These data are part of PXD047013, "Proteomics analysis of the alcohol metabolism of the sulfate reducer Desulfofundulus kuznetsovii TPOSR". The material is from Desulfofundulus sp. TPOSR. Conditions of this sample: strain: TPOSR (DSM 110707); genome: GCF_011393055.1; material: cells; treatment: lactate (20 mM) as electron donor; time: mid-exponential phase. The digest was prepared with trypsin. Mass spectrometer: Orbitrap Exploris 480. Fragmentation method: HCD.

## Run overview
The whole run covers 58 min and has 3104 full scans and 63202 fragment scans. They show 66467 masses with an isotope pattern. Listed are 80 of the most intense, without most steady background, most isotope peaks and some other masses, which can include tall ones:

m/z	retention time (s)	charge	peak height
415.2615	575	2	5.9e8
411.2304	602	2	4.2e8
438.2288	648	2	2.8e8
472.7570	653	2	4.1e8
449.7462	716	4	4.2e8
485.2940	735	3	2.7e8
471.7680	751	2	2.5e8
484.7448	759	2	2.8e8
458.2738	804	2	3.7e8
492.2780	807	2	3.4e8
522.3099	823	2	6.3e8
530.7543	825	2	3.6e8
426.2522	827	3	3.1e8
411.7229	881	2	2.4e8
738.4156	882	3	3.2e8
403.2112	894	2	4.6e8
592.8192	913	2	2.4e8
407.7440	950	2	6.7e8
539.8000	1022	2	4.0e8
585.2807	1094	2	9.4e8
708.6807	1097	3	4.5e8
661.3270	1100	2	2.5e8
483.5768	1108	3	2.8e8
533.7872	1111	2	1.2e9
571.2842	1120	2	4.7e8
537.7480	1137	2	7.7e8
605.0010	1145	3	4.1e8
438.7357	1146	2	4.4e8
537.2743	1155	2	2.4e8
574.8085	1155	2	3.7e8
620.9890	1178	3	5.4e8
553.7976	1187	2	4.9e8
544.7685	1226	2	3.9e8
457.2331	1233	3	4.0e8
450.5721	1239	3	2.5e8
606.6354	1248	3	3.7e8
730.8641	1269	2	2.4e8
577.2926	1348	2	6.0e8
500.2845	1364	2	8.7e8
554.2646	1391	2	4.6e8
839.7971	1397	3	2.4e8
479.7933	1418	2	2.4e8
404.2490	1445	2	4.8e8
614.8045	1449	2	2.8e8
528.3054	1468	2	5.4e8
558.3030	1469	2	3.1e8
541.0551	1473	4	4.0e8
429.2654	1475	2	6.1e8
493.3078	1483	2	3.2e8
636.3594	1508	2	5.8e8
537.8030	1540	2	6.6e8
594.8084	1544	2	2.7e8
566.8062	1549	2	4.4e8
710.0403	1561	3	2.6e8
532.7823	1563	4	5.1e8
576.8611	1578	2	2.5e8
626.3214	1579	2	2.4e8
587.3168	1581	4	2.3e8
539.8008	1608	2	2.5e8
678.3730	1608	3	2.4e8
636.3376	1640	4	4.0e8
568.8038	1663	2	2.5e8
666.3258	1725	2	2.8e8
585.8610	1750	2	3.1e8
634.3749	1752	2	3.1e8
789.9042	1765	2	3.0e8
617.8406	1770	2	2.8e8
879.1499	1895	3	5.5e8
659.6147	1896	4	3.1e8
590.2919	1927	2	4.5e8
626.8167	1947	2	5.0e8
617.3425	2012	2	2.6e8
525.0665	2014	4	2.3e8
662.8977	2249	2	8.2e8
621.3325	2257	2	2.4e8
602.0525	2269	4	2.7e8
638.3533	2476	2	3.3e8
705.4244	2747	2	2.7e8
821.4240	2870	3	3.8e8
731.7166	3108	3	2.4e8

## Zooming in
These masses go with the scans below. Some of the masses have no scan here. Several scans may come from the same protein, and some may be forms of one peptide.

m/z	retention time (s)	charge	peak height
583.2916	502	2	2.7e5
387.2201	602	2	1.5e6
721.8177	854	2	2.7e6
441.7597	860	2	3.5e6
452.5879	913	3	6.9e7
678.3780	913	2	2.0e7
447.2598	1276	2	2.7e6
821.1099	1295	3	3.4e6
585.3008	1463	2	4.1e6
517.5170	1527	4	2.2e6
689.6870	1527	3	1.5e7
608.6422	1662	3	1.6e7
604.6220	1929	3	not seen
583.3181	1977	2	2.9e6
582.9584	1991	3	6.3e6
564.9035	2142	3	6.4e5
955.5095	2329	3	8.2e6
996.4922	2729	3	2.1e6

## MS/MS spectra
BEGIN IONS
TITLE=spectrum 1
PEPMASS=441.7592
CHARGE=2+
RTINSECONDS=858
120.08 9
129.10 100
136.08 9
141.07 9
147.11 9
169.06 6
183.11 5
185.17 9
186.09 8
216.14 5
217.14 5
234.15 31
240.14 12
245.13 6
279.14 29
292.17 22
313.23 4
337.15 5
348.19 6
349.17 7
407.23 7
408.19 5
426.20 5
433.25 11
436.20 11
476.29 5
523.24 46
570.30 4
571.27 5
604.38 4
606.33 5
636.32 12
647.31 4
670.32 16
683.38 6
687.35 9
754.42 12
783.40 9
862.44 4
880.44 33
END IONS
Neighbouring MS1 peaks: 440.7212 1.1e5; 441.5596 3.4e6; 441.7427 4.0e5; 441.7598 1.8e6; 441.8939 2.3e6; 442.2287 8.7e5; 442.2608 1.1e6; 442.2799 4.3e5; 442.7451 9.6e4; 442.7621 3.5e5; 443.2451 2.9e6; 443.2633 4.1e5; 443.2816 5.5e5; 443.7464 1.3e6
Identified fragments:
* 279.14 = y2
* 407.23 = y3
* 570.30 = y4
* 683.38 = y5
* 754.42 = y6
* 313.23 = b3
* 476.29 = b4
* 604.38 = b5
* 183.11 = b2-NH3
* 433.25 = parent-NH3²⁺
* 136.08 = imm(Y)
Best hit: KAIYKPY
Match probability: 99%
Protein: Heterodisulfide reductase subunit A (SAMN02745219_00967, A0A1M6DM15, Desulfofundulus thermosubterraneus)

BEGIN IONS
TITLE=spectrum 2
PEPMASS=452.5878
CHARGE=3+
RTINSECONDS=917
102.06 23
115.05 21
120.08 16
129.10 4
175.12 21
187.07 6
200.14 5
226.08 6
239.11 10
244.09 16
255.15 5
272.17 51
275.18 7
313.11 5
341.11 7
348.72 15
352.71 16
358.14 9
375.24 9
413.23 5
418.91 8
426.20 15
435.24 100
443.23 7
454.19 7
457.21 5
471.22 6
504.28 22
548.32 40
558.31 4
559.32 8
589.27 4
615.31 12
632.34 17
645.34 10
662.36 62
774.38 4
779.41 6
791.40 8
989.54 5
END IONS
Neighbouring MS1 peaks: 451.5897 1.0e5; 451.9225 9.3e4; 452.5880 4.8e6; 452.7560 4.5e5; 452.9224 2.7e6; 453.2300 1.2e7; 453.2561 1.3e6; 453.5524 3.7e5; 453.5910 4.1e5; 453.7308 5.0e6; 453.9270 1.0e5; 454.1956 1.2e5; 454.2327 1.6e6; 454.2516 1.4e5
Identified fragments:
* 175.12 = y1
* 375.24 = y3
* 504.28 = y4
* 632.34 = y5
* 779.41 = y6
* 989.54 = y8
* 559.32 = y9²⁺
* 418.91 = y10³⁺
* 239.11 = b2
* 615.31 = y5-NH3
* 102.06 = imm(E)
* 120.08 = imm(F)
Best hit: THKPLFQETVR
Match probability: 99%
Protein: Heterodisulfide reductase subunit A (SAMN02745219_00967, A0A1M6DM15, Desulfofundulus thermosubterraneus)
Apparently also in the isolation window: GGENIYPR, charge 2, m/z 453.23; its peaks: b2 115.05, b3 244.09, y2 272.17, b4 358.14, y3 435.24, b5 471.22, y4 548.32, y5 662.36, y6 791.40

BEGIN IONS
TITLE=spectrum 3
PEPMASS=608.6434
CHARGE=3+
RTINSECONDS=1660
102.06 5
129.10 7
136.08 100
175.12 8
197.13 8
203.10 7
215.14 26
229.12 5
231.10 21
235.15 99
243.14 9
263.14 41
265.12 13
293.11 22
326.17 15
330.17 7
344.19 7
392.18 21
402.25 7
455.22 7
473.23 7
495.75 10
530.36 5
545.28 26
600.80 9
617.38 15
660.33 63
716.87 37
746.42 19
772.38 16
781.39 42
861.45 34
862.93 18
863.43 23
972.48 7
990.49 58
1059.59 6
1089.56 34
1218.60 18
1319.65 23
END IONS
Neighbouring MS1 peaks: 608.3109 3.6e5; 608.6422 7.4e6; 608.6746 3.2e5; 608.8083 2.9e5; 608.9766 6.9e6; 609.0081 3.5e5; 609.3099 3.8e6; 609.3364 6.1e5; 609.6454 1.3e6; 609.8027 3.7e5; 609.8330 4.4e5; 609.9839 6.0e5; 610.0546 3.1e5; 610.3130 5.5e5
Identified fragments:
* 175.12 = y1
* 402.25 = y3
* 617.38 = y5
* 746.42 = y6
* 861.45 = y7
* 990.49 = y8
* 495.75 = y8²⁺
* 1089.56 = y9
* 545.28 = y9²⁺
* 1218.60 = y10
* 972.48 = y8-H2O
* 600.80 = y10-H2O²⁺
* 330.17 = int(EIS)
* 102.06 = imm(E)
* 136.08 = imm(Y)
Best hit: IYEISEVEDESKNLR
Match probability: 98%
Protein: Heterodisulfide reductase subunit A (SAMN02745219_00967, A0A1M6DM15, Desulfofundulus thermosubterraneus)

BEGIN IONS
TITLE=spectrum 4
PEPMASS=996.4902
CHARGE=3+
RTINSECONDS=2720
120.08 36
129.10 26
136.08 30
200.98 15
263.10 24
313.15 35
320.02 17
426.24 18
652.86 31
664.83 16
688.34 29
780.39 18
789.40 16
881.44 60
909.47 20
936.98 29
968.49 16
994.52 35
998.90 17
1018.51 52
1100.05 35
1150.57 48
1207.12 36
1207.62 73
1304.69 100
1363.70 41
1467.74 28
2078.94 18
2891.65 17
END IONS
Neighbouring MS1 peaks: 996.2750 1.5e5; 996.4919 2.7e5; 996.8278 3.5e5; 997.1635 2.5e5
Identified fragments:
* 780.39 = y6
* 881.44 = y7
* 994.52 = y8
* 1207.62 = y10
* 1304.69 = y11
* 1467.74 = y12
* 936.98 = y16²⁺
* 1018.51 = y17²⁺
* 1100.05 = y18²⁺
* 1150.57 = y19²⁺
* 1207.12 = y20²⁺
* 263.10 = b2
* 688.34 = b6
* 313.15 = int(PSQ)
* 426.24 = int(PSQL)
* 120.08 = imm(F)
* 136.08 = imm(Y)
Best hit: FDPSQLTYYGYGKYPNVLTSLEFER
Match probability: 99%
Protein: Heterodisulfide reductase subunit A (SAMN02745219_00967, A0A1M6DM15, Desulfofundulus thermosubterraneus)

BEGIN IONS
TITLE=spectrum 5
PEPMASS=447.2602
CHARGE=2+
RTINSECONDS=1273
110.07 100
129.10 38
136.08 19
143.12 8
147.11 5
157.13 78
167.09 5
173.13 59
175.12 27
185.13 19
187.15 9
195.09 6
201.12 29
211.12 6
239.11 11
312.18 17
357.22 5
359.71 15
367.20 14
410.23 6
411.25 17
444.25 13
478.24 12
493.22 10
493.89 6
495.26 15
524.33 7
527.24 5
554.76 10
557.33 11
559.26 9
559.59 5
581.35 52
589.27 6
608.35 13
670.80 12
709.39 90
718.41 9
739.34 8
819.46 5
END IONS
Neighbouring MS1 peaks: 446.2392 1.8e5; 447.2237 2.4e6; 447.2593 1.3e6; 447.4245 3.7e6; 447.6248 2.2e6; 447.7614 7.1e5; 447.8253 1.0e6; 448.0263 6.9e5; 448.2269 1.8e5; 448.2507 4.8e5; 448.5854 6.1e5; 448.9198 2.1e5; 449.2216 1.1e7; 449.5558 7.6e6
Identified fragments:
* 147.11 = y1
* 367.20 = y3
* 495.26 = y4
* 608.35 = y5
* 709.39 = y6
* 185.13 = b2
* 129.10 = y1-H2O
* 478.24 = y4-NH3
* 157.13 = a2
* 136.08 = imm(Y)
Best hit: AITLQGYK
Match probability: 99%
Protein: Heterodisulfide reductase subunit A (SAMN02745219_00967, A0A1M6DM15, Desulfofundulus thermosubterraneus)

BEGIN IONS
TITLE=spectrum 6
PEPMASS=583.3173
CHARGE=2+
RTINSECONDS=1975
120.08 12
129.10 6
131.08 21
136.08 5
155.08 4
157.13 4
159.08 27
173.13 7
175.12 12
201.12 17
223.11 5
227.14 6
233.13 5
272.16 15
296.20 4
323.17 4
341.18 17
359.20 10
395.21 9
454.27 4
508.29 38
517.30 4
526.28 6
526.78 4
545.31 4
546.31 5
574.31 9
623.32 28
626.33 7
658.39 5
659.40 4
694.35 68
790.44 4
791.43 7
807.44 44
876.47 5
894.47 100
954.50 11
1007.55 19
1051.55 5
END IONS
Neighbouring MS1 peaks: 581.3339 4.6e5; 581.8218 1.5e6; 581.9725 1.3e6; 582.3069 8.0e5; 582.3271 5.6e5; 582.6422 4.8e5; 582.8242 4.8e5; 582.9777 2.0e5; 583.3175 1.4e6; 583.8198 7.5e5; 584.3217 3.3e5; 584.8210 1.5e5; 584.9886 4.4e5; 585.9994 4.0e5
Identified fragments:
* 175.12 = y1
* 395.21 = y3
* 508.29 = y4
* 623.32 = y5
* 694.35 = y6
* 807.44 = y7
* 894.47 = y8
* 1007.55 = y9
* 159.08 = b2
* 272.16 = b3
* 359.20 = b4
* 876.47 = y8-H2O
* 341.18 = b4-H2O
* 454.27 = b5-H2O
* 131.08 = a2
* 574.31 = parent-H2O²⁺
* 173.13 = int(LS-CO)
* 201.12 = int(LS)
* 136.08 = imm(Y)
Best hit: SALSLADLGYR
Match probability: 99%
Protein: Heterodisulfide reductase subunit A (SAMN02745219_00967, A0A1M6DM15, Desulfofundulus thermosubterraneus)

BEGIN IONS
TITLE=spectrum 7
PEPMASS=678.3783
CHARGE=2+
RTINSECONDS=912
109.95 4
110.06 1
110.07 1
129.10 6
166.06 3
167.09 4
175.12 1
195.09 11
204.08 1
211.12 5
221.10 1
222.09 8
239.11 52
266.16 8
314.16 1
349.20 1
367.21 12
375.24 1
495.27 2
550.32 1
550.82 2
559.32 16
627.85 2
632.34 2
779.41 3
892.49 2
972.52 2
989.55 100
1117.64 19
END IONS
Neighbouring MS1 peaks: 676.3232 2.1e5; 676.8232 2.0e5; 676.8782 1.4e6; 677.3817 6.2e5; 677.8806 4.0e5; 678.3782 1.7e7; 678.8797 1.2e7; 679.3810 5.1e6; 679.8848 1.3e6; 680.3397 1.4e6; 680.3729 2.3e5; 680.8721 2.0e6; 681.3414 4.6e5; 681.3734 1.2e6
Same neutral mass as scan 2, in a different charge state and at about the same time. The peaks in common include scan 2's b2, y1, y3, y5, y6, y8 and y9²⁺.
Identified fragments:
* 175.12 = y1
* 375.24 = y3
* 632.34 = y5
* 779.41 = y6
* 892.49 = y7
* 989.55 = y8
* 495.27 = y8²⁺
* 1117.64 = y9
* 559.32 = y9²⁺
* 627.85 = y10²⁺
* 239.11 = b2
* 367.21 = b3
* 972.52 = y8-NH3
* 550.32 = y9-H2O²⁺
* 550.82 = y9-NH3²⁺
* 221.10 = b2-H2O
* 349.20 = b3-H2O
* 211.12 = a2
* 266.16 = int(HK)
* 110.07 = imm(H)
Best hit: THKPLFQETVR
Match probability: 99%
Protein: Heterodisulfide reductase subunit A (SAMN02745219_00967, A0A1M6DM15, Desulfofundulus thermosubterraneus)

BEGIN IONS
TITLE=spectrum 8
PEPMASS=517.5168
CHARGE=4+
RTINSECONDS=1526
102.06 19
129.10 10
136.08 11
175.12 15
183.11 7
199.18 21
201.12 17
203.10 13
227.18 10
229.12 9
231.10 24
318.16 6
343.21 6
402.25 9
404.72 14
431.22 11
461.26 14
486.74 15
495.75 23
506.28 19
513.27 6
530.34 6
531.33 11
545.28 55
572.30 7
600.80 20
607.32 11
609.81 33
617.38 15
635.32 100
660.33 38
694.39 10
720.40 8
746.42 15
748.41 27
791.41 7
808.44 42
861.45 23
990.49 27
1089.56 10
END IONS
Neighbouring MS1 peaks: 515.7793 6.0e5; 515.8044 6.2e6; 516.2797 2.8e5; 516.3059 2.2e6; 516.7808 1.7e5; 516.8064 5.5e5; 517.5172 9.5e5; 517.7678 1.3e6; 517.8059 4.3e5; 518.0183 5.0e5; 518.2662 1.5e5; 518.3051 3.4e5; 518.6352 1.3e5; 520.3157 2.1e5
Against scan 3, this peptide measures about 243.13 Da heavier. Recurring here: scan 3's y3, y5, y6, y7, y8, y8²⁺, y9 and y9²⁺.
Identified fragments:
* 175.12 = y1
* 402.25 = y3
* 530.34 = y4
* 617.38 = y5
* 746.42 = y6
* 861.45 = y7
* 431.22 = y7²⁺
* 990.49 = y8
* 495.75 = y8²⁺
* 1089.56 = y9
* 545.28 = y9²⁺
* 609.81 = y10²⁺
* 486.74 = y8-H2O²⁺
* 600.80 = y10-H2O²⁺
* 102.06 = imm(E)
* 136.08 = imm(Y)
Best hit: SRIYEISEVEDESKNLR
Match probability: 99%
Protein: Heterodisulfide reductase subunit A (SAMN02745219_00967, A0A1M6DM15, Desulfofundulus thermosubterraneus)

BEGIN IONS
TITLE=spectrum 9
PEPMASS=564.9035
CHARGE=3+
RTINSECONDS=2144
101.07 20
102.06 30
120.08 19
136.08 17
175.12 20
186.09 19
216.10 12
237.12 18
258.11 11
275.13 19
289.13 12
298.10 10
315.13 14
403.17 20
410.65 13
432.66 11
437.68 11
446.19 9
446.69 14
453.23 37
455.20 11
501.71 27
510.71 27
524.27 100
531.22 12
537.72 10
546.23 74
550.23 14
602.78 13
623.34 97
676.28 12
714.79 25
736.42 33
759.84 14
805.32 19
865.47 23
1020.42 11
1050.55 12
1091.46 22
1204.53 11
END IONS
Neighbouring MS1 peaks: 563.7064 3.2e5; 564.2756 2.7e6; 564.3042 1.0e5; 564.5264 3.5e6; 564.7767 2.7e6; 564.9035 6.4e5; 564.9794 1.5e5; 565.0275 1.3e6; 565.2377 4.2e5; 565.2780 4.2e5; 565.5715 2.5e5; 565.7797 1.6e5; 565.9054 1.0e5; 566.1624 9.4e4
Identified fragments:
* 175.12 = y1
* 714.79 = y11²⁺
* 237.12 = a2
* 101.07 = imm(Q)
* 102.06 = imm(E)
* 120.08 = imm(F)
* 136.08 = imm(Y)
Best hit: TYGFLEDYYQEAR + a calcium ion in place of two protons (+37.947 Da) (site open)
Match probability: 35%
Protein: Heterodisulfide reductase subunit A (SAMN02745219_00967, A0A1M6DM15, Desulfofundulus thermosubterraneus), if the peptide is right

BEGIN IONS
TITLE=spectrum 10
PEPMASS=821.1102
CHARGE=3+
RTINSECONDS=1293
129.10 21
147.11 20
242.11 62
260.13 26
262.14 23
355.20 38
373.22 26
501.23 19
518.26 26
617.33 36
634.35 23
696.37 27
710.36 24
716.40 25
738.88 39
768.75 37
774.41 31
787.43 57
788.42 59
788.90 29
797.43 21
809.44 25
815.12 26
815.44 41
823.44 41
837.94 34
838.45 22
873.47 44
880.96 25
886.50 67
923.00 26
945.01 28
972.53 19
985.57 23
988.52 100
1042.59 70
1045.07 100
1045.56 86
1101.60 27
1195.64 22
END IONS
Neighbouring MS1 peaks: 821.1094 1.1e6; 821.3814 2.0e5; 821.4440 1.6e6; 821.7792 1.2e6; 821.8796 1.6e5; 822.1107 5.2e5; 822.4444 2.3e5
Identified fragments:
* 147.11 = y1
* 262.14 = y2
* 518.26 = y4
* 617.33 = y5
* 716.40 = y6
* 787.43 = y7
* 886.50 = y8
* 985.57 = y9
* 1042.59 = y10
* 823.44 = y15²⁺
* 880.96 = y16²⁺
* 945.01 = y17²⁺
* 988.52 = y18²⁺
* 1045.07 = y19²⁺
* 1101.60 = y20²⁺
* 797.43 = y22³⁺
* 260.13 = b3
* 1195.64 = b11
* 710.36 = b13²⁺
* 738.88 = b14²⁺
* 788.42 = b15²⁺
* 837.94 = b16²⁺
* 873.47 = b17²⁺
* 923.00 = b18²⁺
* 972.53 = b19²⁺
* 129.10 = y1-H2O
* 501.23 = y4-NH3
* 242.11 = b3-H2O
* 355.20 = b4-H2O
* 815.44 = parent-NH3³⁺
Best hit: ASTILSKDHLESHGVVAVVQQDK
Match probability: 99%
Protein: Heterodisulfide reductase subunit A (SAMN02745219_00967, A0A1M6DM15, Desulfofundulus thermosubterraneus)

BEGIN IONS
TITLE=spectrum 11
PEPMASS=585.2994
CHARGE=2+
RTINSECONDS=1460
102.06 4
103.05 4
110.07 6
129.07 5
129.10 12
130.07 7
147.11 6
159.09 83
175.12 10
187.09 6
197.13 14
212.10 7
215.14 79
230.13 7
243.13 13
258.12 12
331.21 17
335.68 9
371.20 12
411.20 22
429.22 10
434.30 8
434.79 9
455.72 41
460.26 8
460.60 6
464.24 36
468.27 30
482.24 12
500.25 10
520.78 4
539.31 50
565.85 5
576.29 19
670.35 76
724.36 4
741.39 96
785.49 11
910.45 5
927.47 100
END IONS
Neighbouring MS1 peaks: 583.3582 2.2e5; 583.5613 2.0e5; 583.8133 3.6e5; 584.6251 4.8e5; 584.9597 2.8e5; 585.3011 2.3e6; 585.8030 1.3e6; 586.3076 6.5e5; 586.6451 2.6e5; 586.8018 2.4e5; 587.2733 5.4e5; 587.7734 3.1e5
Identified fragments:
* 175.12 = y1
* 331.21 = y3
* 468.27 = y4
* 539.31 = y5
* 670.35 = y6
* 335.68 = y6²⁺
* 741.39 = y7
* 371.20 = y7²⁺
* 927.47 = y8
* 464.24 = y8²⁺
* 520.78 = y9²⁺
* 243.13 = b2
* 429.22 = b3
* 500.25 = b4
* 724.36 = y7-NH3
* 455.72 = y8-NH3²⁺
* 411.20 = b3-H2O
* 482.24 = b4-H2O
* 102.06 = a1
* 215.14 = a2
* 576.29 = parent-H2O²⁺
* 230.13 = int(WA-CO)
* 258.12 = int(WA)
* 110.07 = imm(H)
* 159.09 = imm(W)
Best hit: EIWAMAHGVR
Match probability: 99%
Protein: 4Fe-4S dicluster domain-containing protein (GFC01_10195, A0A6N7IRB0, Desulfofundulus thermobenzoicus)

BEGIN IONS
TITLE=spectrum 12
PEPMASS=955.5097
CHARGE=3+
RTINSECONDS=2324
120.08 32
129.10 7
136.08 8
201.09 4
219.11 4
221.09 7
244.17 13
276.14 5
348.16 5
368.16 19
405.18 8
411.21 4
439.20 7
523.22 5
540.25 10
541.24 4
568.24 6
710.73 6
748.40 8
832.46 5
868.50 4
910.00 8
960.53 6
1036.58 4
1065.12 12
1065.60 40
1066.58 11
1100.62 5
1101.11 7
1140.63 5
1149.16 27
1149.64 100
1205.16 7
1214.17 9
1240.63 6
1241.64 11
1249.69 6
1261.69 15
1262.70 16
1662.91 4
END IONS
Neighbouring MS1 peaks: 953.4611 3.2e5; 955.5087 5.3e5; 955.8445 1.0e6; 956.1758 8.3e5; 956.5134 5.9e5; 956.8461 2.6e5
Identified fragments:
* 244.17 = y2
* 748.40 = y8
* 1261.69 = y13
* 1100.62 = y23²⁺
* 1149.16 = y24²⁺
* 221.09 = b2
* 368.16 = b3
* 439.20 = b4
* 568.24 = b5
* 129.10 = y1-H2O
* 1140.63 = y24-NH3²⁺
* 1205.16 = y25-NH3²⁺
* 411.21 = a4
* 540.25 = a5
* 276.14 = int(GFA)
* 348.16 = int(FAE)
* 405.18 = int(GFAE)
* 120.08 = imm(F)
* 136.08 = imm(Y)
* 1262.70 = y13 iso1
Best hit: YGFAEPAPLTGVGTNKPGIFVAGAFSAPK
Match probability: 90%
Protein: Heterodisulfide reductase subunit A (SAMN02745219_00967, A0A1M6DM15, Desulfofundulus thermosubterraneus)

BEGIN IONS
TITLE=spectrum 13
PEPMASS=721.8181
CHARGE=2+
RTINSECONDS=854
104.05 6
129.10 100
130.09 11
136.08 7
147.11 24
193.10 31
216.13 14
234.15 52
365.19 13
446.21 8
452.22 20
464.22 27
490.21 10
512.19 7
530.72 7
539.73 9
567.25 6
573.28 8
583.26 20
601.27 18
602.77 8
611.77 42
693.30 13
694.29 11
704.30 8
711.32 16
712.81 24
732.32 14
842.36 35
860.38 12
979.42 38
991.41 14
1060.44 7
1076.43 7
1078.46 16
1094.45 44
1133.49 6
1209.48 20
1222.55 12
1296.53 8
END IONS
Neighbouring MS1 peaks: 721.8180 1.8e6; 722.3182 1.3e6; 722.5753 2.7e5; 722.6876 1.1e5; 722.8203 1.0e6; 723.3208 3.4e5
Identified fragments:
* 147.11 = y1
* 234.15 = y2
* 365.19 = y3
* 452.22 = y4
* 583.26 = y5
* 711.32 = y6
* 842.36 = y7
* 979.42 = y8
* 490.21 = y8²⁺
* 1094.45 = y9
* 1222.55 = y10
* 611.77 = y10²⁺
* 693.30 = y11²⁺
* 464.22 = b4
* 601.27 = b5
* 732.32 = b6
* 860.38 = b7
* 991.41 = b8
* 1078.46 = b9
* 539.73 = b9²⁺
* 1209.48 = b10
* 1296.53 = b11
* 129.10 = y1-H2O
* 130.09 = y1-NH3
* 216.13 = y2-H2O
* 694.29 = y6-NH3
* 1076.43 = y9-H2O
* 602.77 = y10-H2O²⁺
* 446.21 = b4-H2O
* 1060.44 = b9-H2O
* 530.72 = b9-H2O²⁺
* 193.10 = a2
* 573.28 = a5
* 712.81 = parent-H2O²⁺
* 512.19 = int(DHMQ)
* 104.05 = imm(M)
* 136.08 = imm(Y)
Best hit: GYKDHMQMSMSK
Match probability: 99%
Protein: Heterodisulfide reductase subunit A (SAMN02745219_00967, A0A1M6DM15, Desulfofundulus thermosubterraneus)

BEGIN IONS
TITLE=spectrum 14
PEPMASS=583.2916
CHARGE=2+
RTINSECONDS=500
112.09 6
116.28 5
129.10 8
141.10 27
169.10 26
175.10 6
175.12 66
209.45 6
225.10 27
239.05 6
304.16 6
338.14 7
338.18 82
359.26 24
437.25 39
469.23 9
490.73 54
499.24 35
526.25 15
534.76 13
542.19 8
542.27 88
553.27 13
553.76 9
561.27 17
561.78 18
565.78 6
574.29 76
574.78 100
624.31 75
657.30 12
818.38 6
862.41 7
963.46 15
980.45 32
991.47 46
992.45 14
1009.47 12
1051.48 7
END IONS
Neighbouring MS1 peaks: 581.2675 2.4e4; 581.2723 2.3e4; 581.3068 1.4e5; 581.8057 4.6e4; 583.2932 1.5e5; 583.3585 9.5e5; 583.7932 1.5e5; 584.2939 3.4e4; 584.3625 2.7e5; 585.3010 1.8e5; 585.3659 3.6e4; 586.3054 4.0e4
Identified fragments:
* 175.12 = y1
* 304.16 = y2
* 542.27 = y4
* 657.30 = y5
* 499.24 = y8²⁺
* 534.76 = y9²⁺
* 169.10 = b2
* 624.31 = b6
* 862.41 = b8
* 991.47 = b9
* 980.45 = y8-NH3
* 490.73 = y8-NH3²⁺
* 1051.48 = y9-NH3
* 526.25 = y9-NH3²⁺
* 141.10 = a2
* 574.29 = parent-H2O²⁺
* 574.78 = parent-NH3²⁺
* 112.09 = imm(R-NH3)
Best hit: PAPSRDHTER
Match probability: 99%
Protein: 3-phosphoshikimate 1-carboxyvinyltransferase (aroA, A0A1M6HH97, Desulfofundulus thermosubterraneus)

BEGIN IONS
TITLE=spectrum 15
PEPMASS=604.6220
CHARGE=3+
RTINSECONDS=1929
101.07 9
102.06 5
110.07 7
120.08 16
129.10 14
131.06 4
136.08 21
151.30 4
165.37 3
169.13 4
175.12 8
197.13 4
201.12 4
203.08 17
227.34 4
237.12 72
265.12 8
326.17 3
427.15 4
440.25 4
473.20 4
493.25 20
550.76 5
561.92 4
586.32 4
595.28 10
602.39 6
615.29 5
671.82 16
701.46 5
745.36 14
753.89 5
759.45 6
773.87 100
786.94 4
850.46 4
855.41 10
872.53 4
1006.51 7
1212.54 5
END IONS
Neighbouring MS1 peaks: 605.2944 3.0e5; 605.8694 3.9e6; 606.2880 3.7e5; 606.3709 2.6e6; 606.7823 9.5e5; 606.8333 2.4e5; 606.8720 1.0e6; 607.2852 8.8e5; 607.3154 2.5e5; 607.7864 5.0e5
Identified fragments:
* 175.12 = y1
* 493.25 = y7²⁺
* 550.76 = y8²⁺
* 615.29 = y9²⁺
* 745.36 = y11²⁺
* 773.87 = y12²⁺
* 855.41 = y13²⁺
* 265.12 = b2
* 1212.54 = y9-NH3
* 237.12 = a2
* 101.07 = imm(Q)
* 102.06 = imm(E)
* 120.08 = imm(F)
* 136.08 = imm(Y)
Best hit: TYGFLEDYYQEARR via the M+1 peak
Match probability: 99%
Protein: Heterodisulfide reductase subunit A (SAMN02745219_00967, A0A1M6DM15, Desulfofundulus thermosubterraneus)

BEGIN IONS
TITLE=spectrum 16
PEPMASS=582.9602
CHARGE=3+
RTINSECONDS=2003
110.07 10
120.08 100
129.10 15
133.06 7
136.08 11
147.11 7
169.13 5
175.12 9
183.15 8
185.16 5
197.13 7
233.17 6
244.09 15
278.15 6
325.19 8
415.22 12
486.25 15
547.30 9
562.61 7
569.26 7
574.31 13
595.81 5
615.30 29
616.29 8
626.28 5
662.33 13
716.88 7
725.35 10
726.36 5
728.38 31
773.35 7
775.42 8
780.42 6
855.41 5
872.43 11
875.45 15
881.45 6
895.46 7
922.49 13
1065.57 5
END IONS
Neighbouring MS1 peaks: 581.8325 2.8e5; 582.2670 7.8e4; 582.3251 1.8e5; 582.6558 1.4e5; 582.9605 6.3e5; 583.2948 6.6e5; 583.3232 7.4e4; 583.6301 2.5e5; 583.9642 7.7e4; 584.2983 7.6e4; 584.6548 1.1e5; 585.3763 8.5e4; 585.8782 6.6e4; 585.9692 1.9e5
Identified fragments:
* 147.11 = y1
* 278.15 = y2
* 415.22 = y3
* 486.25 = y4
* 615.30 = y5
* 728.38 = y6
* 875.45 = y7
* 197.13 = b2
* 725.35 = b7
* 872.43 = b8
* 129.10 = y1-H2O
* 726.36 = b13-H2O²⁺
* 169.13 = a2
* 244.09 = int(NE)
* 325.19 = int(PLN)
* 569.26 = int(PLNED)
* 626.28 = int(PLNEDG)
* 110.07 = imm(H)
* 120.08 = imm(F)
Best hit: VPLNEDGFFLEAHMK
Match probability: 99%
Protein: Heterodisulfide reductase subunit A (SAMN02745219_00967, A0A1M6DM15, Desulfofundulus thermosubterraneus)

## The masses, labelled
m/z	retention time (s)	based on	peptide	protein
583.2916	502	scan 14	PAPSRDHTER	aroA
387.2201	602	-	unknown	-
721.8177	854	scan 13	GYKDHMQMSMSK	Heterodisulfide reductase subunit A (A0A1M6DM15)
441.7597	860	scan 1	KAIYKPY	Heterodisulfide reductase subunit A (A0A1M6DM15)
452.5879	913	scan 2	THKPLFQETVR	Heterodisulfide reductase subunit A (A0A1M6DM15)
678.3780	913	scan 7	THKPLFQETVR	Heterodisulfide reductase subunit A (A0A1M6DM15)
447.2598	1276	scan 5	AITLQGYK	Heterodisulfide reductase subunit A (A0A1M6DM15)
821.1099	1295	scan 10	ASTILSKDHLESHGVVAVVQQDK	Heterodisulfide reductase subunit A (A0A1M6DM15)
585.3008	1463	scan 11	EIWAMAHGVR	4Fe-4S dicluster domain-containing protein (A0A6N7IRB0)
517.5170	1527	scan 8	SRIYEISEVEDESKNLR	Heterodisulfide reductase subunit A (A0A1M6DM15)
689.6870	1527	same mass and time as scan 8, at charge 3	SRIYEISEVEDESKNLR	Heterodisulfide reductase subunit A (A0A1M6DM15)
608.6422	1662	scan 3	IYEISEVEDESKNLR	Heterodisulfide reductase subunit A (A0A1M6DM15)
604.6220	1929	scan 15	TYGFLEDYYQEARR via the M+1 peak	Heterodisulfide reductase subunit A (A0A1M6DM15)
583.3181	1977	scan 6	SALSLADLGYR	Heterodisulfide reductase subunit A (A0A1M6DM15)
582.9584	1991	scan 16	VPLNEDGFFLEAHMK	Heterodisulfide reductase subunit A (A0A1M6DM15)
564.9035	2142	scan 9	TYGFLEDYYQEAR with a calcium ion in place of two protons (+37.947 Da); the site is not settled (only a guess)	Heterodisulfide reductase subunit A (A0A1M6DM15), if the peptide is right
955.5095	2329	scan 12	YGFAEPAPLTGVGTNKPGIFVAGAFSAPK	Heterodisulfide reductase subunit A (A0A1M6DM15)
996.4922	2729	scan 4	FDPSQLTYYGYGKYPNVLTSLEFER	Heterodisulfide reductase subunit A (A0A1M6DM15)

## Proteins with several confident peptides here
- Scans 1, 2, 3, 4, 5, 6, 7, 8, 10, 12, 13, 15 and 16: 12 peptides of Heterodisulfide reductase subunit A (SAMN02745219_00967, A0A1M6DM15, Desulfofundulus thermosubterraneus). These scans cover residues 125-131, 186-210, 309-325, 369-397, 512-522, 595-605, 775-788, 852-866, 903-925 and 969-985 of its 991 residues. Scan 9 may belong here too.